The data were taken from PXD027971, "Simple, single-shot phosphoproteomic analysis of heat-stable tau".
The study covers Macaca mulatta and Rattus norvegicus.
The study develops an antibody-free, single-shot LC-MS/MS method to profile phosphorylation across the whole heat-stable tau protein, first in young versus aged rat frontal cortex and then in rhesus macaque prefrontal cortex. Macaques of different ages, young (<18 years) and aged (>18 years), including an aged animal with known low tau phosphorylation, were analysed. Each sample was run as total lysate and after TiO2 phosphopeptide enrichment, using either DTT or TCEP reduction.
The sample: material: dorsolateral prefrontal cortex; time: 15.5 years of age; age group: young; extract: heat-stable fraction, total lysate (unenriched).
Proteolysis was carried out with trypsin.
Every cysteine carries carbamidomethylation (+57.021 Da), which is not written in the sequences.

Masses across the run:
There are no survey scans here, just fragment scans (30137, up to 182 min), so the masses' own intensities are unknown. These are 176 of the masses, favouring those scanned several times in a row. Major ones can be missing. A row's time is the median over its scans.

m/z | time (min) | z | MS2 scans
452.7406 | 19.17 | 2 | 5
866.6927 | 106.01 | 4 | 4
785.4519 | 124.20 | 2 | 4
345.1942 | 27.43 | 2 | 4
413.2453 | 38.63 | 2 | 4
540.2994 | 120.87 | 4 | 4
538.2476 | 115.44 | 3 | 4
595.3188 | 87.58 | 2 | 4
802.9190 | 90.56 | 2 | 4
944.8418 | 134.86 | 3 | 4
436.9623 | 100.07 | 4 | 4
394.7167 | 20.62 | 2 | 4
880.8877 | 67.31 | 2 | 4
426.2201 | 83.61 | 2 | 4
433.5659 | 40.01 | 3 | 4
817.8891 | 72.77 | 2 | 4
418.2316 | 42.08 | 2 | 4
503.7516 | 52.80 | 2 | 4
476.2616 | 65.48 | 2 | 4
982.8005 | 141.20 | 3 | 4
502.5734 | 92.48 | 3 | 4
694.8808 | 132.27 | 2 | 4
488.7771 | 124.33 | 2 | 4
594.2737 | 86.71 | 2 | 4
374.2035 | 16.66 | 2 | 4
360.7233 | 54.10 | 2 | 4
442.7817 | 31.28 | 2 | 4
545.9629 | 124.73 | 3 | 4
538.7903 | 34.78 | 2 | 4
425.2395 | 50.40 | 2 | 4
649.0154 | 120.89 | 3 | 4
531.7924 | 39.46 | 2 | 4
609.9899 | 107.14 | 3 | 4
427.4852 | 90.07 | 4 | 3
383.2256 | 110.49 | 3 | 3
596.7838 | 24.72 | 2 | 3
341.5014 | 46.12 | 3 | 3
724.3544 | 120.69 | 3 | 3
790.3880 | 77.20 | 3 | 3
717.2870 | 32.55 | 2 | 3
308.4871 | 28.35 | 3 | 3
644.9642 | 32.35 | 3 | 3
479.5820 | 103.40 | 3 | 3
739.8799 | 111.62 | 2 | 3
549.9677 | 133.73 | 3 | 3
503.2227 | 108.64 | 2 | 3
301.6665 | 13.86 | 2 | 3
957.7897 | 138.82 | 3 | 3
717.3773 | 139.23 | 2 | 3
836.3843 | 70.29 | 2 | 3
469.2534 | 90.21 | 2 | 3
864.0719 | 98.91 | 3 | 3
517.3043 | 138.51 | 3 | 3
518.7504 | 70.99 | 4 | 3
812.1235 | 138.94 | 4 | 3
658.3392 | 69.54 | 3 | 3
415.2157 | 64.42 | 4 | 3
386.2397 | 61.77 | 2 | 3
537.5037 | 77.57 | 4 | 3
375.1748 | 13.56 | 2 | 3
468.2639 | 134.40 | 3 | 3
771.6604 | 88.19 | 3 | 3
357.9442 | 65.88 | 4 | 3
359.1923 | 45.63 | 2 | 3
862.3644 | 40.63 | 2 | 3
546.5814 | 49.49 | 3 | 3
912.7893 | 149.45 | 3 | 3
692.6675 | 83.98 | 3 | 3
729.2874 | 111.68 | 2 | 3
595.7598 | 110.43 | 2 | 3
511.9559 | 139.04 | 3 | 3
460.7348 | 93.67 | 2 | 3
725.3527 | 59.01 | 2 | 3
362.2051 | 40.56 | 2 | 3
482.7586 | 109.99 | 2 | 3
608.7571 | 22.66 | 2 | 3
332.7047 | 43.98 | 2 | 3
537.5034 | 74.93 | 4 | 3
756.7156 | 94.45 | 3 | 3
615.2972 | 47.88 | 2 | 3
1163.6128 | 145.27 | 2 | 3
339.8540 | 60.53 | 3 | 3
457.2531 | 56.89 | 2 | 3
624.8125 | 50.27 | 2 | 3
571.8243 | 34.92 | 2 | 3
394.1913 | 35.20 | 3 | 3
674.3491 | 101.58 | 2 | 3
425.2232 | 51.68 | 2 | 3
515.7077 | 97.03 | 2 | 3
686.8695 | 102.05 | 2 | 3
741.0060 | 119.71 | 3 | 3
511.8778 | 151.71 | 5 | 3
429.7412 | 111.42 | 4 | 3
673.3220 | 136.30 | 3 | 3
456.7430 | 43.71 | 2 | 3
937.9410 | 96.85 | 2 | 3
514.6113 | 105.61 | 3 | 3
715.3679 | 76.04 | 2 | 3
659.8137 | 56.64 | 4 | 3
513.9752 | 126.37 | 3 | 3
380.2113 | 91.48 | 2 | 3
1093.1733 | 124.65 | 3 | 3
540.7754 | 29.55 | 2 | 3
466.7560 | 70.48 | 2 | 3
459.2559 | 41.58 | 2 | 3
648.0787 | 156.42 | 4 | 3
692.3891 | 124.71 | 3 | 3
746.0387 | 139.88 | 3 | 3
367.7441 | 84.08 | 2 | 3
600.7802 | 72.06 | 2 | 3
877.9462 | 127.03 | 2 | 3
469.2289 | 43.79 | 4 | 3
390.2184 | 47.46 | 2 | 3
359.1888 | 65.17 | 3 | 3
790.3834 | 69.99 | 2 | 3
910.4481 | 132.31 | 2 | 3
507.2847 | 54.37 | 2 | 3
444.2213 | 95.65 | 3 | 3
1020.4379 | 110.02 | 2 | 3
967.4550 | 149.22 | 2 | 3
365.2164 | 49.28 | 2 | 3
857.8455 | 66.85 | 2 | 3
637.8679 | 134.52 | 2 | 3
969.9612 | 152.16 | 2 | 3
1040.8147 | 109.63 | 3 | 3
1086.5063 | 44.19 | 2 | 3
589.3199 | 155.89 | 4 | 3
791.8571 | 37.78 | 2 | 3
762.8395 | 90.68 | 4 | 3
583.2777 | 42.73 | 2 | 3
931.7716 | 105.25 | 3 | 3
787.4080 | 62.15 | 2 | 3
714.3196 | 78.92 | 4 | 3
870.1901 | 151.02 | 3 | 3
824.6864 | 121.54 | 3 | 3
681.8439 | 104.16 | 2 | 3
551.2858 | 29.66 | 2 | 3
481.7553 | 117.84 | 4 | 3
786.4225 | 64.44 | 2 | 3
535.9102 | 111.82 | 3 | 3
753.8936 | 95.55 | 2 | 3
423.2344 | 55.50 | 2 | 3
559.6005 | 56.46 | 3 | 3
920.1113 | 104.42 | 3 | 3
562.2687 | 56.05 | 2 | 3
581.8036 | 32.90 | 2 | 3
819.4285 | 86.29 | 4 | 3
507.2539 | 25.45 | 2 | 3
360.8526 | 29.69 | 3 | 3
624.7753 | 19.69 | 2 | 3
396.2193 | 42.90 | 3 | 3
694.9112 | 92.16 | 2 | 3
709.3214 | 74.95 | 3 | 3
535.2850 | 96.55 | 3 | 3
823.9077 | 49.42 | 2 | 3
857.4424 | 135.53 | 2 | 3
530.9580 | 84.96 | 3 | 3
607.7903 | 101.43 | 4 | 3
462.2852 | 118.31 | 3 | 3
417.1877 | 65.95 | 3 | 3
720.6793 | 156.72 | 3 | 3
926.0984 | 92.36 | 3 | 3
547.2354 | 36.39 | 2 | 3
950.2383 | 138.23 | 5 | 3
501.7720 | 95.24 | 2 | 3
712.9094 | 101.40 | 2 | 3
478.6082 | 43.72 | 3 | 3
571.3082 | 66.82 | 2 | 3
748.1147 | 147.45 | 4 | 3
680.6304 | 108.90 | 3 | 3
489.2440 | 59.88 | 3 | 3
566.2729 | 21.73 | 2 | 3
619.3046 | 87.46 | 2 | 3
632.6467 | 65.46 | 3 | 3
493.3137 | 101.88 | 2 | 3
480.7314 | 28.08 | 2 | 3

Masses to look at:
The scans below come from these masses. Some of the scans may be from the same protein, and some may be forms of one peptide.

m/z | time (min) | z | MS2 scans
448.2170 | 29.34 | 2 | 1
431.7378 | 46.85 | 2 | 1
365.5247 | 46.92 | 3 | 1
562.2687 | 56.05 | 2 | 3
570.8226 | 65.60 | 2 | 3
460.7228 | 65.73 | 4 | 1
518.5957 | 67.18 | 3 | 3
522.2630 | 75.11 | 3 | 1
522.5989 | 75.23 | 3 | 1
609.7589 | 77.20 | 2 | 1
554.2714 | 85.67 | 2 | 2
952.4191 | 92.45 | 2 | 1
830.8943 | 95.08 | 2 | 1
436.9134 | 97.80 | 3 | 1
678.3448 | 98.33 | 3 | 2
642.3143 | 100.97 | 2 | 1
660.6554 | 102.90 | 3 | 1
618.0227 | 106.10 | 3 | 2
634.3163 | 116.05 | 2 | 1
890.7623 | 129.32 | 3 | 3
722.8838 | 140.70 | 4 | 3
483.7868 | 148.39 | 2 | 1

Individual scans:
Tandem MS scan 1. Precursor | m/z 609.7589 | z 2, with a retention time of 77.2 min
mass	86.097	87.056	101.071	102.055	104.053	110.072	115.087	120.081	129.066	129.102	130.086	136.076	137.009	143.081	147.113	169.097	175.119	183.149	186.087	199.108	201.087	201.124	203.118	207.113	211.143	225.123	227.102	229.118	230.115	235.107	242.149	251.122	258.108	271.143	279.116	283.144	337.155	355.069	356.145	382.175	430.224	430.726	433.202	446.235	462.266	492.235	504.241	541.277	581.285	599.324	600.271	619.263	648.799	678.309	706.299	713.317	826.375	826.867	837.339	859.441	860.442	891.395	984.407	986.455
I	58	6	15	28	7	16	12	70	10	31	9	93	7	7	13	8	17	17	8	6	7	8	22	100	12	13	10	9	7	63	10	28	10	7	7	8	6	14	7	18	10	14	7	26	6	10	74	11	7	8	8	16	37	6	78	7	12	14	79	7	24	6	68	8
Best candidate: AYFMSDAREE, probability 99%
From: Secretogranin-1 (CHGB, A0A5F8A667)
Fragment ions:
- 433.202: y3
- 504.241: y4
- 619.263: y5
- 706.299: y6
- 837.339: y7
- 984.407: y8
- 235.107: b2
- 382.175: b3
- 207.113: a2
- 251.122: internal FM-CO
- 279.116: internal FM
- 102.055: imm. E
- 104.053: imm. M
- 120.081: imm. F
- 136.076: imm. Y

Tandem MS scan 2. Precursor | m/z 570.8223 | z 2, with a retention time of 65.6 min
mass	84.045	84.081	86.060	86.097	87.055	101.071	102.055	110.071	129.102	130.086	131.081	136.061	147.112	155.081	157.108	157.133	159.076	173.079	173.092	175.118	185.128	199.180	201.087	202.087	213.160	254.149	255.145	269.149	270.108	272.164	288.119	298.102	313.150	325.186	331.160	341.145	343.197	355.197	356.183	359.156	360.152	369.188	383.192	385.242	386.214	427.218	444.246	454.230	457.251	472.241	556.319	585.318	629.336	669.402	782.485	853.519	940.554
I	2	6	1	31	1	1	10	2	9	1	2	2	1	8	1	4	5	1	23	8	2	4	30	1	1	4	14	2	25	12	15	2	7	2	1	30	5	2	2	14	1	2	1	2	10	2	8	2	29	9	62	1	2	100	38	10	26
Best candidate: AESAIIVANPR, probability 99%
From: Reticulon (RTN4, F6UZQ6)
Fragment ions:
- 175.118: y1
- 386.214: y3
- 457.251: y4
- 556.319: y5
- 669.402: y6
- 782.485: y7
- 853.519: y8
- 940.554: y9
- 201.087: b2
- 288.119: b3
- 359.156: b4
- 472.241: b5
- 585.318: b6
- 157.108: y1-H2O
- 255.145: y2-NH3
- 369.188: y3-NH3
- 270.108: b3-H2O
- 341.145: b4-H2O
- 454.230: b5-H2O
- 173.092: a2
- 331.160: a4
- 444.246: a5
- 131.081: internal SA-CO
- 157.133: internal AI-CO
- 159.076: internal SA
- 185.128: internal AI
- 213.160: internal IV
- 385.242: internal SAII
- 84.045: imm. E-H2O
- 86.097: imm. L/I
- 87.055: imm. N
- 102.055: imm. E

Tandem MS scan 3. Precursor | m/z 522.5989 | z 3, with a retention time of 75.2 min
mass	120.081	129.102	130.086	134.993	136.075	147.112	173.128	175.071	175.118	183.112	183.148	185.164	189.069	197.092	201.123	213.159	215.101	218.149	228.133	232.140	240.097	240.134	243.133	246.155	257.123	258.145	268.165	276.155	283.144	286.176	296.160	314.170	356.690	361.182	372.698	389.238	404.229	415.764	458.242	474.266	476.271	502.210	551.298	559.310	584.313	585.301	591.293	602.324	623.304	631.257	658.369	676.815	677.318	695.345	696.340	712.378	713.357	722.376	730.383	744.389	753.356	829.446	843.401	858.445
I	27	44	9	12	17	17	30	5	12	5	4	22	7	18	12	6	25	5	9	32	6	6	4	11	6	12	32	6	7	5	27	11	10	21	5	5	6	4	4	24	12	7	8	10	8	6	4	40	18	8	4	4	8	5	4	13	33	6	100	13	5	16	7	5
Best candidate: LVKEEDEVM(ox)SLEK picked at isotope +1, probability 90%
From: Reticulon (RTN4, F6UZQ6)
Fragment ions:
- 147.112: y1
- 276.155: y2
- 389.238: y3
- 476.271: y4
- 623.304: y5
- 722.376: y6
- 676.815: y11++
- 213.159: b2
- 843.401: b7
- 129.102: y1-H2O
- 130.086: y1-NH3
- 258.145: y2-H2O
- 559.310: y5-CH4SO
- 185.164: a2
- 677.318: y11++ M+1

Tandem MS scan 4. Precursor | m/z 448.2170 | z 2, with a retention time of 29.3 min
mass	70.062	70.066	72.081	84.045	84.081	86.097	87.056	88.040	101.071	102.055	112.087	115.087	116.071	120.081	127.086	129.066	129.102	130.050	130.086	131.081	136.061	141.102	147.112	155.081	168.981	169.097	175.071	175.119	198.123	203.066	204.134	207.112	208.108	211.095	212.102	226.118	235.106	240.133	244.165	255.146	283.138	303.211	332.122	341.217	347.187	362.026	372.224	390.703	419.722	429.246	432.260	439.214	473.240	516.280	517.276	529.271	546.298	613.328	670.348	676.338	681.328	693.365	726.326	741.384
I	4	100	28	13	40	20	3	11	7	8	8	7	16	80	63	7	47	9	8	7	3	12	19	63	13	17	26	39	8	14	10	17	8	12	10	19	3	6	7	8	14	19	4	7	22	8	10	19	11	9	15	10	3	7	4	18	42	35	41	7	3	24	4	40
Best candidate: DSFNEKR, probability 99%
From: Reticulon (RTN4, F6UZQ6)
Fragment ions:
- 175.119: y1
- 303.211: y2
- 432.260: y3
- 546.298: y4
- 693.365: y5
- 347.187: y5++
- 390.703: y6++
- 203.066: b2
- 529.271: y4-NH3
- 676.338: y5-NH3
- 332.122: b3-H2O
- 88.040: a1
- 175.071: a2
- 439.214: precursor-H2O++
- 84.045: imm. E-H2O
- 84.081: imm. K-NH3
- 87.056: imm. N
- 102.055: imm. E
- 112.087: imm. R-NH3
- 120.081: imm. F
Apparently also in the isolation window: GPAGPSGPAGK, 2+, precursor 448.24. Ions: y1 147.112, b2 155.081, y2 204.134, b3 226.118, b4 283.138, y4 372.224, y5 429.246, y6 516.280, y7 613.328, y8 670.348, y9 741.384

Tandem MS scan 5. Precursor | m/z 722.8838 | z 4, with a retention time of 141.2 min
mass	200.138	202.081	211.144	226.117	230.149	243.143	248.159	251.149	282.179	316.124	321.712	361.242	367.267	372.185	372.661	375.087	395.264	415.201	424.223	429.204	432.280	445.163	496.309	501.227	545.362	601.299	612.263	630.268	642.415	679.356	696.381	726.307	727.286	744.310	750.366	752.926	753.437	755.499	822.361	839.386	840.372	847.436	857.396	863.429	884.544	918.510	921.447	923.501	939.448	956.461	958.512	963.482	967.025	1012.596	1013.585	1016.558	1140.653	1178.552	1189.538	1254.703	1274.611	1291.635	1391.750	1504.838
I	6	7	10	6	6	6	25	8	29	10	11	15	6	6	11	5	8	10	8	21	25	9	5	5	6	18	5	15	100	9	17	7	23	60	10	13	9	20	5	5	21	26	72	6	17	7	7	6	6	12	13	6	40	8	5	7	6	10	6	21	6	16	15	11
Best candidate: NKEEENLVSNNILHNQQELPIALTK, probability 99%
From: Reticulon (RTN4, F6UZQ6)
Fragment ions:
- 248.159: y2
- 361.242: y3
- 432.280: y4
- 545.362: y5
- 642.415: y6
- 321.712: y6++
- 755.499: y7
- 884.544: y8
- 1012.596: y9
- 1140.653: y10
- 1254.703: y11
- 1391.750: y12
- 696.381: y12++
- 1504.838: y13
- 752.926: y13++
- 923.501: y16++
- 967.025: y17++
- 1016.558: y18++
- 243.143: b2
- 372.185: b3
- 501.227: b4
- 630.268: b5
- 744.310: b6
- 372.661: b6++
- 857.396: b7
- 429.204: b7++
- 956.461: b8
- 230.149: y2-H2O
- 958.512: y17-NH3++
- 226.117: b2-NH3
- 612.263: b5-H2O
- 726.307: b6-H2O
- 727.286: b6-NH3
- 839.386: b7-H2O
- 840.372: b7-NH3
- 202.081: internal SN
- 211.144: internal LP
- 251.149: internal LH
- 282.179: internal PIA
- 316.124: internal SNN
- 395.264: internal LPIA
- 496.309: internal PIALT

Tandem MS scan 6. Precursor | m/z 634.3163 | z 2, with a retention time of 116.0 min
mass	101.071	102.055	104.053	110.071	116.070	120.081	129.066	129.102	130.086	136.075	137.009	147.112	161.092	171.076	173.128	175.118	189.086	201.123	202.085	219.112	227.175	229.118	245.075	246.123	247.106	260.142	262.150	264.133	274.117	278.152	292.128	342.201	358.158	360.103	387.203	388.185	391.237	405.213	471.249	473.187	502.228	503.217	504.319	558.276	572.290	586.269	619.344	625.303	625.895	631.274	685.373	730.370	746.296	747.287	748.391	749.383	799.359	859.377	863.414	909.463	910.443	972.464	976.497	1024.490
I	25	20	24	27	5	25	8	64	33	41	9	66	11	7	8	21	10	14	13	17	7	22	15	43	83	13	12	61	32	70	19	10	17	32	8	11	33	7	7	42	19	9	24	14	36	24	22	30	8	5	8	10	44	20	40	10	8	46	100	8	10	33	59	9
Best candidate: QYLDEDLLMK, probability 99%
From: Secretogranin-2 (SCG2, F6ZTY9)
Fragment ions:
- 147.112: y1
- 278.152: y2
- 391.237: y3
- 504.319: y4
- 619.344: y5
- 748.391: y6
- 863.414: y7
- 976.497: y8
- 292.128: b2
- 405.213: b3
- 129.102: y1-H2O
- 130.086: y1-NH3
- 260.142: y2-H2O
- 730.370: y6-H2O
- 274.117: b2-H2O
- 387.203: b3-H2O
- 388.185: b3-NH3
- 502.228: b4-H2O
- 503.217: b4-NH3
- 631.274: b5-H2O
- 746.296: b6-H2O
- 747.287: b6-NH3
- 859.377: b7-H2O
- 972.464: b8-H2O
- 101.071: a1
- 264.133: a2
- 625.303: precursor-H2O++
- 201.123: internal LD-CO
- 227.175: internal LL
- 229.118: internal LD
- 245.075: internal DE
- 342.201: internal DLL
- 358.158: internal LDE
- 360.103: internal DED
- 473.187: internal LDED
- 102.055: imm. E
- 104.053: imm. M
- 136.075: imm. Y

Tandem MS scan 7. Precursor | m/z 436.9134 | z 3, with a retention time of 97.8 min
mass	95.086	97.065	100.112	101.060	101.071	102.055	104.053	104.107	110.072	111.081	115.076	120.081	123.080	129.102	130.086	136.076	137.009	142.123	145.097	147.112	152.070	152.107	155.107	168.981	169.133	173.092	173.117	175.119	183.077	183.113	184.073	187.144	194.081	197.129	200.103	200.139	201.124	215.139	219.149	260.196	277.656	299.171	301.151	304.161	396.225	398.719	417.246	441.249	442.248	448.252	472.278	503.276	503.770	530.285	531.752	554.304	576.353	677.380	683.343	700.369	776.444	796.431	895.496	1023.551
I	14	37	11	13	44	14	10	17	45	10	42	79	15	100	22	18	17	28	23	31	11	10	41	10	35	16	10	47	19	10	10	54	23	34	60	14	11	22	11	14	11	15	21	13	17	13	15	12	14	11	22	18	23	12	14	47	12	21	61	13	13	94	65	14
Best candidate: ITAQVIEHLER, probability 99%
From: Glutamyl-tRNA(Gln) amidotransferase subunit C, mitochondrial (GATC, G7N5Y7)
Fragment ions:
- 175.119: y1
- 304.161: y2
- 417.246: y3
- 554.304: y4
- 277.656: y4++
- 683.343: y5
- 796.431: y6
- 398.719: y6++
- 895.496: y7
- 448.252: y7++
- 1023.551: y8
- 215.139: b2
- 503.276: y8-H2O++
- 503.770: y8-NH3++
- 197.129: b2-H2O
- 396.225: b4-H2O
- 187.144: a2
- 299.171: internal AQV
- 301.151: internal TAQ
- 101.071: imm. Q
- 102.055: imm. E
- 110.072: imm. H

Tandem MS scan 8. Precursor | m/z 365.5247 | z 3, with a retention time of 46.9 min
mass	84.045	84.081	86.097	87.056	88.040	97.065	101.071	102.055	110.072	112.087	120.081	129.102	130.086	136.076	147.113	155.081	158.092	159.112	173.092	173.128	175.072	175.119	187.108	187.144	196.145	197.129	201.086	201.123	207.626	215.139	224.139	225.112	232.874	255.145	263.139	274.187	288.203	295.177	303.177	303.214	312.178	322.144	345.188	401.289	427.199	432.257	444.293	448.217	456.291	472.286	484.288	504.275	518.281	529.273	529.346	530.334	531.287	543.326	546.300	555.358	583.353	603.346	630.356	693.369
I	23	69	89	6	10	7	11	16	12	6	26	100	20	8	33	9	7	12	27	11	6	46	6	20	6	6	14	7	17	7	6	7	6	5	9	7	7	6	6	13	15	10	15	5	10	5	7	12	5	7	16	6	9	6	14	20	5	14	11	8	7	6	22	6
Relative to scan 4, this peptide measures about 199.13 Da heavier. Shared peaks include that scan's y1, y2, y3, y4 and y5.
Best candidate: AKDSFNEKR, probability 98%
From: Reticulon (RTN4, F6UZQ6)
Fragment ions:
- 175.119: y1
- 303.214: y2
- 432.257: y3
- 546.300: y4
- 693.369: y5
- 448.217: y7++
- 158.092: y1-NH3
- 207.626: y3-H2O++
- 529.273: y4-NH3
- 84.045: imm. E-H2O
- 84.081: imm. K-NH3
- 87.056: imm. N
- 88.040: imm. D
- 102.055: imm. E
- 112.087: imm. R-NH3
- 120.081: imm. F

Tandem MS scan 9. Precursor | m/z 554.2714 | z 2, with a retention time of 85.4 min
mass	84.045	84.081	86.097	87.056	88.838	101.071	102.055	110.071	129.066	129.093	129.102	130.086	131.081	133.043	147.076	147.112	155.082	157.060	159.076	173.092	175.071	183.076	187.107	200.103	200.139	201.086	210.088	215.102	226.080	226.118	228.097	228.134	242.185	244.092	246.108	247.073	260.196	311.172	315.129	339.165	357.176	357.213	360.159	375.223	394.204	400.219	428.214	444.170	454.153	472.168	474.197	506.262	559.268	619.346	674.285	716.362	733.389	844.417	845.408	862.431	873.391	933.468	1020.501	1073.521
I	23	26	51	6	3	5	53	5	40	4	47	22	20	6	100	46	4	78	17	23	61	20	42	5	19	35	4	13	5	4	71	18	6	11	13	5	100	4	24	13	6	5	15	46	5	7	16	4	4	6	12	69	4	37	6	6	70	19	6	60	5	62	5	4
Best candidate: SSAENIMDLK, probability 99%
From: Reticulon (RTN4, F6UZQ6)
Fragment ions:
- 147.112: y1
- 260.196: y2
- 375.223: y3
- 506.262: y4
- 619.346: y5
- 733.389: y6
- 862.431: y7
- 933.468: y8
- 1020.501: y9
- 175.071: b2
- 246.108: b3
- 129.102: y1-H2O
- 130.086: y1-NH3
- 242.185: y2-H2O
- 357.213: y3-H2O
- 716.362: y6-NH3
- 844.417: y7-H2O
- 845.408: y7-NH3
- 157.060: b2-H2O
- 228.097: b3-H2O
- 472.168: b5-NH3
- 147.076: a2
- 131.081: internal SA-CO
- 159.076: internal SA
- 173.092: internal AE-CO
- 183.076: internal AE-H2O
- 200.139: internal NI-CO
- 201.086: internal AE
- 226.080: internal EN-H2O
- 228.134: internal NI
- 244.092: internal EN
- 247.073: internal MD
- 315.129: internal AEN
- 339.165: internal ENI-H2O
- 357.176: internal ENI
- 360.159: internal IMD
- 428.214: internal AENI
- 474.197: internal NIMD
- 84.045: imm. E-H2O
- 84.081: imm. K-NH3
- 86.097: imm. L/I
- 87.056: imm. N
- 102.055: imm. E

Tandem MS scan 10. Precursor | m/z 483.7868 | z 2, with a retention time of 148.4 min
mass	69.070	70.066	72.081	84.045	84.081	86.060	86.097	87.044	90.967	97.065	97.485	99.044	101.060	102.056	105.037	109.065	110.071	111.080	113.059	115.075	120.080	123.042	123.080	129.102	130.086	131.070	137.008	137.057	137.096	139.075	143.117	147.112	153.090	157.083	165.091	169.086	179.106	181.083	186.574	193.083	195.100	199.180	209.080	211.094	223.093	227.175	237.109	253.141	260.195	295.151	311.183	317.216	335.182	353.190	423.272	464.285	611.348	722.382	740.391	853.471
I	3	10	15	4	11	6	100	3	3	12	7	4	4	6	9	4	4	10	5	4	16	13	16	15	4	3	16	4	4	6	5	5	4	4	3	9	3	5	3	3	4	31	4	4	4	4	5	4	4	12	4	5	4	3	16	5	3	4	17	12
Best candidate: ILEFFGLK, probability 99%
From: Protein disulfide-isomerase (P4hb, P04785, Rattus norvegicus)
Fragment ions:
- 147.112: y1
- 260.195: y2
- 317.216: y3
- 464.285: y4
- 611.348: y5
- 740.391: y6
- 853.471: y7
- 227.175: b2
- 129.102: y1-H2O
- 130.086: y1-NH3
- 722.382: y6-H2O
- 199.180: a2
- 84.045: imm. E-H2O
- 84.081: imm. K-NH3
- 86.097: imm. L/I
- 102.056: imm. E
- 120.080: imm. F

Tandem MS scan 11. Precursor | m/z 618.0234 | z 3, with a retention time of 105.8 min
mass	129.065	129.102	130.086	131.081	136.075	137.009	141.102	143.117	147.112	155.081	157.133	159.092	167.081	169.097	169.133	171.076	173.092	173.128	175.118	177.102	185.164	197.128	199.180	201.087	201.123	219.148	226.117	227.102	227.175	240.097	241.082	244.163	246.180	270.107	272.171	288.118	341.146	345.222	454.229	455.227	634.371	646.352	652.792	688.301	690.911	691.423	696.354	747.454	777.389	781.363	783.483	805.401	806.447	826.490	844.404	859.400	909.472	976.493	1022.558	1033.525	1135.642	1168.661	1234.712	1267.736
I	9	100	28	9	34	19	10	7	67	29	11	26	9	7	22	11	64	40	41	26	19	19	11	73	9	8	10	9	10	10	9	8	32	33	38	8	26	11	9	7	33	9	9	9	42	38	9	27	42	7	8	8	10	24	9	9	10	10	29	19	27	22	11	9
Relative to scan 2, this peptide measures about 711.42 Da heavier. Shared peaks include that scan's b2 and b3. Shifted by that mass: scan 2's y4 to 1168.661 (y10 here), y5 to 1267.736 (y11 here).
Best candidate: AESAIIVANPREEIIVK, probability 99%
From: Reticulon (RTN4, F6UZQ6)
Fragment ions:
- 147.112: y1
- 246.180: y2
- 1168.661: y10
- 1267.736: y11
- 634.371: y11++
- 690.911: y12++
- 747.454: y13++
- 826.490: y15++
- 201.087: b2
- 288.118: b3
- 129.102: y1-H2O
- 130.086: y1-NH3
- 270.107: b3-H2O
- 341.146: b4-H2O
- 454.229: b5-H2O
- 173.092: a2

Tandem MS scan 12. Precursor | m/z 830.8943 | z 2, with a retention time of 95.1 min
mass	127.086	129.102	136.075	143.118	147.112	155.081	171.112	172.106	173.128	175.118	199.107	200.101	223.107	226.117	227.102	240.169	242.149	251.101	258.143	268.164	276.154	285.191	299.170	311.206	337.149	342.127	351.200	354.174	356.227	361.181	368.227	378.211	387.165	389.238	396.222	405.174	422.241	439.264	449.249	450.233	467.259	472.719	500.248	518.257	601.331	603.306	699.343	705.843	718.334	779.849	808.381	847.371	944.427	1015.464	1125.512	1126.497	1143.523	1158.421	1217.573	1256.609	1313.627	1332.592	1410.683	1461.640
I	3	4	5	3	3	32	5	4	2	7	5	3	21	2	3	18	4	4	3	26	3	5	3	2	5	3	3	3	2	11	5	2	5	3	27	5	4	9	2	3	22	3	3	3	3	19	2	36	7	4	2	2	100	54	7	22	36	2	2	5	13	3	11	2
Best candidate: SYPGIQAPEDLEGER, probability 99%
From: Secretogranin-1 (CHGB, A0A5F8A667)
Fragment ions:
- 175.118: y1
- 361.181: y3
- 603.306: y5
- 718.334: y6
- 847.371: y7
- 944.427: y8
- 472.719: y8++
- 1015.464: y9
- 1143.523: y10
- 1256.609: y11
- 1313.627: y12
- 1410.683: y13
- 705.843: y13++
- 251.101: b2
- 405.174: b4
- 518.257: b5
- 1125.512: y10-H2O
- 1126.497: y10-NH3
- 387.165: b4-H2O
- 500.248: b5-H2O
- 699.343: b7-H2O
- 223.107: a2
- 127.086: internal PG-CO
- 143.118: internal GI-CO
- 155.081: internal PG
- 171.112: internal GI
- 172.106: internal QA-CO
- 199.107: internal PE-CO
- 200.101: internal QA
- 227.102: internal PE
- 242.149: internal IQ
- 268.164: internal PGI
- 299.170: internal GIQ
- 342.127: internal PED
- 396.222: internal PGIQ
- 467.259: internal PGIQA
- 136.075: imm. Y

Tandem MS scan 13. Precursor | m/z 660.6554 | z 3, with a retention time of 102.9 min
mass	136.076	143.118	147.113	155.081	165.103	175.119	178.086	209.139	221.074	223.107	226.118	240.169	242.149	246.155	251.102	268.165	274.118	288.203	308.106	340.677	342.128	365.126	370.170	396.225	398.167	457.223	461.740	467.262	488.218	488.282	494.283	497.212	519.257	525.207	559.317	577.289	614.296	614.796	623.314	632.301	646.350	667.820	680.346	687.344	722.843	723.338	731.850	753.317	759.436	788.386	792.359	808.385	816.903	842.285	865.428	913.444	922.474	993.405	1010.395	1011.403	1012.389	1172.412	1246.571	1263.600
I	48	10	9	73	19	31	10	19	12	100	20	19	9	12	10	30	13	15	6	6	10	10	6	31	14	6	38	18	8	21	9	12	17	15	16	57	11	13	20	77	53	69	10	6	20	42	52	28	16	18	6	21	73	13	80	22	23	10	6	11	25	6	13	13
Against scan 12, the neutral mass is about 319.17 Da heavier. Recurring here: scan 12's b2 and y1. Moved by the same mass, divided by the ion's charge: that scan's y3 to 680.346 (y5 here), y5 to 922.474 (y7 here), y8 to 1263.600 (y10 here), y8++ to 632.301 (y10++ here), y13++ to 865.428 (y15++ here).
Best candidate: SYPGIQAPEDLEGERYR, probability 99%
From: Secretogranin-1 (CHGB, A0A5F8A667)
Fragment ions:
- 175.119: y1
- 494.283: y3
- 680.346: y5
- 340.677: y5++
- 922.474: y7
- 461.740: y7++
- 519.257: y8++
- 1263.600: y10
- 632.301: y10++
- 667.820: y11++
- 731.850: y12++
- 788.386: y13++
- 816.903: y14++
- 865.428: y15++
- 577.289: y15+++
- 251.102: b2
- 792.359: y6-NH3
- 1246.571: y10-NH3
- 722.843: y12-H2O++
- 723.338: y12-NH3++
- 808.385: y14-NH3++
- 223.107: a2
- 155.081: internal PG
- 242.149: internal IQ
- 268.165: internal PGI
- 342.128: internal PED
- 396.225: internal PGIQ
- 467.262: internal PGIQA
- 136.076: imm. Y

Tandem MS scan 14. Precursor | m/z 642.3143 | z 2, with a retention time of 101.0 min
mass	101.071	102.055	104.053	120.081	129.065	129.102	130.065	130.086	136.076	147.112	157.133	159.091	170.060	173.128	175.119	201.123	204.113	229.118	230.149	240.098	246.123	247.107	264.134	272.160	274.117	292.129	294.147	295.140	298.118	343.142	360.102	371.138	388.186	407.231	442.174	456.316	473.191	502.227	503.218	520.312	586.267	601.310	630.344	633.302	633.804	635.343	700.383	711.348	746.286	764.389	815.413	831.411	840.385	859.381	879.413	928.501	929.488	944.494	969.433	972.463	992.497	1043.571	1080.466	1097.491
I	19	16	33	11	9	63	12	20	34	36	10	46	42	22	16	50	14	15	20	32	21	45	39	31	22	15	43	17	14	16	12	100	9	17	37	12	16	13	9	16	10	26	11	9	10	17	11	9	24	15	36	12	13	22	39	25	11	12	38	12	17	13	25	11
Against scan 6, the neutral mass is about 16.00 Da heavier. The peaks in common include scan 6's b2 and y1. Moved by the same mass: that scan's y2 to 294.147, y3 to 407.231, y4 to 520.312, y5 to 635.343, y6 to 764.389.
Best candidate: QYLDEDLLM(ox)K, probability 99%
From: Secretogranin-2 (SCG2, F6ZTY9)
Fragment ions:
- 147.112: y1
- 294.147: y2
- 407.231: y3
- 520.312: y4
- 635.343: y5
- 764.389: y6
- 879.413: y7
- 992.497: y8
- 292.129: b2
- 129.102: y1-H2O
- 130.086: y1-NH3
- 230.149: y2-CH4SO
- 456.316: y4-CH4SO
- 700.383: y6-CH4SO
- 815.413: y7-CH4SO
- 928.501: y8-CH4SO
- 274.117: b2-H2O
- 388.186: b3-NH3
- 502.227: b4-H2O
- 503.218: b4-NH3
- 859.381: b7-H2O
- 972.463: b8-H2O
- 101.071: a1
- 264.134: a2
- 633.302: precursor-H2O++
- 633.804: precursor-NH3++
- 360.102: internal DED
- 473.191: internal LDED
- 102.055: imm. E
- 104.053: imm. M
- 136.076: imm. Y

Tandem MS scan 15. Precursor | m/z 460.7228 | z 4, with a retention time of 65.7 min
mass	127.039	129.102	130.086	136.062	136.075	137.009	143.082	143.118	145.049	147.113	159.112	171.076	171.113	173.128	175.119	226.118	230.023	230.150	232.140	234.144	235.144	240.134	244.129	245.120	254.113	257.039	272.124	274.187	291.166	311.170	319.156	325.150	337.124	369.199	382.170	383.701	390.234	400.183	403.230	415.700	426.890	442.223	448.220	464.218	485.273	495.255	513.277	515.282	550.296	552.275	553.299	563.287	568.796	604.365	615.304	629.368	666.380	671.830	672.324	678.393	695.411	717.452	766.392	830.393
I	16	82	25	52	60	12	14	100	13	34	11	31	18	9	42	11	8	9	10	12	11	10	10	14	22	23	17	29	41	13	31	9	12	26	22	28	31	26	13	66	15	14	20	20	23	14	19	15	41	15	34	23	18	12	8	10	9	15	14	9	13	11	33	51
Best candidate: DKETTENENTKFEVR, probability 90%
From: Secretogranin-1 (CHGB, A0A5F8A667)
Fragment ions:
- 175.119: y1
- 274.187: y2
- 403.230: y3
- 550.296: y4
- 678.393: y5
- 244.129: b2
- 226.118: b2-H2O

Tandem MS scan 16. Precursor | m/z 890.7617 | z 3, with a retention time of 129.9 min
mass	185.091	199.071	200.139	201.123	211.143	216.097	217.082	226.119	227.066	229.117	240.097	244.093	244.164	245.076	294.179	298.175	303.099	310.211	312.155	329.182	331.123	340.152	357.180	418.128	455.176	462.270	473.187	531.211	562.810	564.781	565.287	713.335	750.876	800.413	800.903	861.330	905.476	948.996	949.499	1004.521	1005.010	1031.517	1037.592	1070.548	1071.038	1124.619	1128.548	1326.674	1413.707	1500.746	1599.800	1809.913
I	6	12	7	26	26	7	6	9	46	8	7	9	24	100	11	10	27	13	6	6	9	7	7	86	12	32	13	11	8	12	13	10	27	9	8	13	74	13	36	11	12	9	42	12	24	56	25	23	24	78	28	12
Best candidate: (ac)-MEDLDQSPLVSSSDSPPRPQPAFK, probability 99%
From: Reticulon (RTN4, F6UZQ6)
Fragment ions:
- 294.179: y2
- 462.270: y4
- 1037.592: y9
- 1124.619: y10
- 562.810: y10++
- 1326.674: y12
- 1413.707: y13
- 1500.746: y14
- 750.876: y14++
- 1599.800: y15
- 800.413: y15++
- 905.476: y17++
- 948.996: y18++
- 1070.548: y20++
- 303.099: b2
- 418.128: b3
- 531.211: b4
- 861.330: b7
- 1004.521: y19-NH3++
- 185.091: internal SP
- 201.123: internal DL-CO
- 211.143: internal PL
- 216.097: internal QS
- 217.082: internal ED-CO
- 226.119: internal PQ
- 227.066: internal ED-H2O
- 229.117: internal DL
- 244.093: internal DQ
- 245.076: internal ED
- 298.175: internal SPL
- 310.211: internal PLV
- 331.123: internal DQS
- 473.187: internal EDLD

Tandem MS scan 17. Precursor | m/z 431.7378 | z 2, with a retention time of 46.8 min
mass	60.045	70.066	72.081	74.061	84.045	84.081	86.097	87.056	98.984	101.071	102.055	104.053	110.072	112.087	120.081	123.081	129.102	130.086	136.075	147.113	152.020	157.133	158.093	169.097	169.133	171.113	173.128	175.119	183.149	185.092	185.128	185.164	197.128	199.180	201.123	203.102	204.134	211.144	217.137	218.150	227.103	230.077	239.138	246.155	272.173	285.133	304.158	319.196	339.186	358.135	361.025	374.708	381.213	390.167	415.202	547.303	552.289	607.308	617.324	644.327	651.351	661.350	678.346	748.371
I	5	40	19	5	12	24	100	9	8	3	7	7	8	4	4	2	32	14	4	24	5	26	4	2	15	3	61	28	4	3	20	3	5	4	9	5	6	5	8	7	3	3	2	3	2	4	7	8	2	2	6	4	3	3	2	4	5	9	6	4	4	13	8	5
Best candidate: ALAPEYAK, probability 75%; alternatively something else, probability 25%
From: Protein disulfide-isomerase (P4hb, P04785, Rattus norvegicus), if the peptide is right
Fragment ions:
- 147.113: y1
- 218.150: y2
- 381.213: y3
- 607.308: y5
- 304.158: y5++
- 678.346: y6
- 185.128: b2
- 129.102: y1-H2O
- 130.086: y1-NH3
- 201.123: y2-NH3
- 157.133: a2
- 169.097: internal AP
- 227.103: internal PE
- 390.167: internal PEY
- 70.066: imm. P
- 84.045: imm. E-H2O
- 84.081: imm. K-NH3
- 86.097: imm. L/I
- 102.055: imm. E
- 136.075: imm. Y

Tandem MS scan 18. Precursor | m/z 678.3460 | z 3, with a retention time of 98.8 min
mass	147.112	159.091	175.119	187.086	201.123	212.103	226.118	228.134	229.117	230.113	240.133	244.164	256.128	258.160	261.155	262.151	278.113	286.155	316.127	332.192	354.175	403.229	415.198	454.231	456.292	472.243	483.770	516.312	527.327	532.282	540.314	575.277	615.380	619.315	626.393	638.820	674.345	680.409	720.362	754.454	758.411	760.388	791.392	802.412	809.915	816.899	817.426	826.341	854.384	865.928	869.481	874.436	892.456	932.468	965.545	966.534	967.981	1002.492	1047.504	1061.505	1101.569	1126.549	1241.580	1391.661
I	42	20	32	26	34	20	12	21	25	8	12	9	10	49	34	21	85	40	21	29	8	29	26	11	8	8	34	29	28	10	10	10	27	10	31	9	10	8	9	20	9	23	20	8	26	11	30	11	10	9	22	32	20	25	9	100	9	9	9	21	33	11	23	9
Best candidate: VWEVKDSKEDSDVLAAGGK, probability 99%
From: Reticulon (RTN4, F6UZQ6)
Fragment ions:
- 147.112: y1
- 261.155: y3
- 332.192: y4
- 403.229: y5
- 516.312: y6
- 615.380: y7
- 932.468: y10
- 1061.505: y11
- 638.820: y13++
- 1391.661: y14
- 760.388: y15++
- 809.915: y16++
- 874.436: y17++
- 286.155: b2
- 415.198: b3
- 1101.569: b9
- 865.928: y17-NH3++
- 258.160: a2
- 159.091: imm. W

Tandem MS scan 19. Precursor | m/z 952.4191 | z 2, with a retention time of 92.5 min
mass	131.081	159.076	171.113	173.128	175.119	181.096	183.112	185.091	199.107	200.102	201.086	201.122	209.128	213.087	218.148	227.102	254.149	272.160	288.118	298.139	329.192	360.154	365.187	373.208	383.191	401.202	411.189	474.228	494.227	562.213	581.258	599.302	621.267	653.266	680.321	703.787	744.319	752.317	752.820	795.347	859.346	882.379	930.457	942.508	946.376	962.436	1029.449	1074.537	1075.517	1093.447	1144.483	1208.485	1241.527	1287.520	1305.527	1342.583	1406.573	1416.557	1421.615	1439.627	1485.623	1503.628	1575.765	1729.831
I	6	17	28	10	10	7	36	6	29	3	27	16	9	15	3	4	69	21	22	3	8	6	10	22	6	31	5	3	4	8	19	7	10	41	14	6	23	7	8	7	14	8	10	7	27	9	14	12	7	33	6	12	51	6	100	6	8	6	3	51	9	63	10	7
Best candidate: LSAEPTPDFSDYSEM(ox)AK, probability 99%
From: Reticulon (RTN4, F6UZQ6)
Fragment ions:
- 218.148: y2
- 365.187: y3
- 494.227: y4
- 581.258: y5
- 744.319: y6
- 859.346: y7
- 946.376: y8
- 1093.447: y9
- 1305.527: y11
- 653.266: y11++
- 1406.573: y12
- 703.787: y12++
- 1503.628: y13
- 752.317: y13++
- 201.122: b2
- 272.160: b3
- 401.202: b4
- 599.302: b6
- 680.321: y6-CH4SO
- 795.347: y7-CH4SO
- 882.379: y8-CH4SO
- 1029.449: y9-CH4SO
- 1144.483: y10-CH4SO
- 1241.527: y11-CH4SO
- 1287.520: y11-H2O
- 621.267: y11-CH4SO++
- 1342.583: y12-CH4SO
- 1439.627: y13-CH4SO
- 1485.623: y13-H2O
- 183.112: b2-H2O
- 254.149: b3-H2O
- 383.191: b4-H2O
- 173.128: a2
- 373.208: a4
- 131.081: internal SA-CO
- 159.076: internal SA
- 171.113: internal PT-CO
- 181.096: internal PT-H2O
- 185.091: internal PD-CO
- 199.107: internal PT
- 201.086: internal AE
- 213.087: internal PD
- 227.102: internal EP
- 288.118: internal SAE
- 298.139: internal AEP
- 360.154: internal PDF
- 411.189: internal PTPD
- 562.213: internal PDFSD
- 752.820: y13++ M+1
Apparently also in the isolation window: TARPFGIQAPGGTSQMER, 2+, precursor 952.48. Ions: y1 175.119, b3 329.192, b9 942.508, y9 962.436, b17 1729.831

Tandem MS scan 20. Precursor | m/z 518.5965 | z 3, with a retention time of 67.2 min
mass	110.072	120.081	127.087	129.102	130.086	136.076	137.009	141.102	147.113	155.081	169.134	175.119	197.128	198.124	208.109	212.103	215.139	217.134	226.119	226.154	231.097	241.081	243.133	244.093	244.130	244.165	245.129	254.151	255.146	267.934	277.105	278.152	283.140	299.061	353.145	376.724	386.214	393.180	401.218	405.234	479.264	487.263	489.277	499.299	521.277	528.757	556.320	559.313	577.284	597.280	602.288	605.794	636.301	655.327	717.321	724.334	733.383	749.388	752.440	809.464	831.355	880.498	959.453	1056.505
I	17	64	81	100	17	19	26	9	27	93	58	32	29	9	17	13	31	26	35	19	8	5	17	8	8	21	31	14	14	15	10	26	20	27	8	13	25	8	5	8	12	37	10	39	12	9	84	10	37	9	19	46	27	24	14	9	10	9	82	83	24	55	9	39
Best candidate: FPVGPPKNDDTPNR, probability 99%
From: Secretogranin-2 (SCG2, F6ZTY9)
Fragment ions:
- 175.119: y1
- 386.214: y3
- 487.263: y4
- 602.288: y5
- 717.321: y6
- 831.355: y7
- 959.453: y8
- 1056.505: y9
- 528.757: y9++
- 577.284: y10++
- 605.794: y11++
- 655.327: y12++
- 245.129: b2
- 401.218: b4
- 597.280: y11-NH3++
- 217.134: a2
- 254.151: internal PVG
- 120.081: imm. F

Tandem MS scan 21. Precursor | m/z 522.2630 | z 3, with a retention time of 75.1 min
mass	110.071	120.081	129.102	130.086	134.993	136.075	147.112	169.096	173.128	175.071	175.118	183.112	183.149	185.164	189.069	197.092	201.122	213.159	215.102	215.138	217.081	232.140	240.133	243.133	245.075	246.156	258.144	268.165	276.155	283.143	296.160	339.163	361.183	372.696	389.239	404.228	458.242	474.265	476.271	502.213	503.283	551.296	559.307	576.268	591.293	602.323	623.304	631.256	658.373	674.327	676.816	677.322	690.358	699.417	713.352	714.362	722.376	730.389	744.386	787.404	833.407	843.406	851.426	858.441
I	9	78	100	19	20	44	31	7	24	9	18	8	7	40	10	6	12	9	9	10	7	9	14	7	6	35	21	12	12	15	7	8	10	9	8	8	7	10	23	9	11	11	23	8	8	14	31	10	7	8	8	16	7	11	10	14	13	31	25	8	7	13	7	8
Best candidate: LVKEEDEVM(ox)SLEK, probability 99%
From: Reticulon (RTN4, F6UZQ6)
Fragment ions:
- 147.112: y1
- 276.155: y2
- 389.239: y3
- 476.271: y4
- 623.304: y5
- 722.376: y6
- 676.816: y11++
- 213.159: b2
- 714.362: b6
- 843.406: b7
- 129.102: y1-H2O
- 130.086: y1-NH3
- 258.144: y2-H2O
- 559.307: y5-CH4SO
- 658.373: y6-CH4SO
- 833.407: y7-H2O
- 185.164: a2
- 502.213: internal KEED

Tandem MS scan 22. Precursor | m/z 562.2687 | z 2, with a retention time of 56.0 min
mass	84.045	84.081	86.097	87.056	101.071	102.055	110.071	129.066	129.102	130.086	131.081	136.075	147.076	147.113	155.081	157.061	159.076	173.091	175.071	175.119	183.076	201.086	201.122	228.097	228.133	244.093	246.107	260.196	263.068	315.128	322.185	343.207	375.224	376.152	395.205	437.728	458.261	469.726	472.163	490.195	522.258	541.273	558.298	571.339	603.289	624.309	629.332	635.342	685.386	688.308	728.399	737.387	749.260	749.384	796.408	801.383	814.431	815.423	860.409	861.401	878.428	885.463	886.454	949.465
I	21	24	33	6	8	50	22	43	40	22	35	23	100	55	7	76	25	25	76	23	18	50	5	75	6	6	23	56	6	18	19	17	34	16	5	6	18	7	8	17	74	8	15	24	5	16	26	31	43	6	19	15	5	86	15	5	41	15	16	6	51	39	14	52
Relative to scan 9, this peptide measures about 15.99 Da heavier. The peaks in common include scan 9's b2, b3, y1, y2 and y3. Shifted by that mass: scan 9's y4 to 522.258, y5 to 635.342, y6 to 749.384, y7 to 878.428, y8 to 949.465.
Best candidate: SSAENIM(ox)DLK, probability 99%
From: Reticulon (RTN4, F6UZQ6)
Fragment ions:
- 147.113: y1
- 260.196: y2
- 375.224: y3
- 522.258: y4
- 635.342: y5
- 749.384: y6
- 878.428: y7
- 949.465: y8
- 175.071: b2
- 246.107: b3
- 129.102: y1-H2O
- 130.086: y1-NH3
- 458.261: y4-CH4SO
- 685.386: y6-CH4SO
- 814.431: y7-CH4SO
- 860.409: y7-H2O
- 861.401: y7-NH3
- 885.463: y8-CH4SO
- 157.061: b2-H2O
- 228.097: b3-H2O
- 472.163: b5-NH3
- 147.076: a2
- 131.081: internal SA-CO
- 159.076: internal SA
- 173.091: internal AE-CO
- 183.076: internal AE-H2O
- 201.086: internal AE
- 228.133: internal NI
- 244.093: internal EN
- 263.068: internal M(ox)D
- 315.128: internal AEN
- 376.152: internal IM(ox)D
- 490.195: internal NIM(ox)D
- 84.045: imm. E-H2O
- 84.081: imm. K-NH3
- 86.097: imm. L/I
- 87.056: imm. N
- 102.055: imm. E

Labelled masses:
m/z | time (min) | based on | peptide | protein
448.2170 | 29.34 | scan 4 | DSFNEKR | RTN4
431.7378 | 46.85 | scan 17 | ALAPEYAK (uncertain) | P4hb, if the peptide is right
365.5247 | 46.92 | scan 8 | AKDSFNEKR | RTN4
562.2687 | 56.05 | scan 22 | SSAENIM(ox)DLK | RTN4
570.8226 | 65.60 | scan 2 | AESAIIVANPR | RTN4
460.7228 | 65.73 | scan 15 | DKETTENENTKFEVR | CHGB
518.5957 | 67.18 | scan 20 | FPVGPPKNDDTPNR | SCG2
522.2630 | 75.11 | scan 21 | LVKEEDEVM(ox)SLEK | RTN4
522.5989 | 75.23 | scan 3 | LVKEEDEVM(ox)SLEK picked at isotope +1 | RTN4
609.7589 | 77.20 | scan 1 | AYFMSDAREE | CHGB
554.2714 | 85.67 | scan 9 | SSAENIMDLK | RTN4
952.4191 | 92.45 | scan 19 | LSAEPTPDFSDYSEM(ox)AK | RTN4
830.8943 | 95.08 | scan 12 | SYPGIQAPEDLEGER | CHGB
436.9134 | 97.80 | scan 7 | ITAQVIEHLER | GATC
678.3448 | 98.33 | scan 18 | VWEVKDSKEDSDVLAAGGK | RTN4
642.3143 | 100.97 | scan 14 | QYLDEDLLM(ox)K | SCG2
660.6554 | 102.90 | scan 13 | SYPGIQAPEDLEGERYR | CHGB
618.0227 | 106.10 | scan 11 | AESAIIVANPREEIIVK | RTN4
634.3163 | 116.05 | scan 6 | QYLDEDLLMK | SCG2
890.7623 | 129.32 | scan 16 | (ac)-MEDLDQSPLVSSSDSPPRPQPAFK | RTN4
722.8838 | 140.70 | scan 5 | NKEEENLVSNNILHNQQELPIALTK | RTN4
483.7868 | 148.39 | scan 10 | ILEFFGLK | P4hb

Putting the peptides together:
- Scans 1, 12, 13 and 15: 4 peptides of Secretogranin-1 (CHGB, A0A5F8A667). These scans cover residues 123-137, 400-416 and 481-490 of its 730 residues.
- Scans 2, 3, 4, 5, 8, 9, 11, 16, 18, 19, 21 and 22: 10 peptides of Reticulon (RTN4, F6UZQ6). These scans cover residues 1-24, 202-211, 311-374, 394-412 and 708-724 of its 1193 residues.
- Scans 6, 14 and 20: 2 peptides of Secretogranin-2 (SCG2, F6ZTY9). These scans cover residues 569-592 of its 617 residues.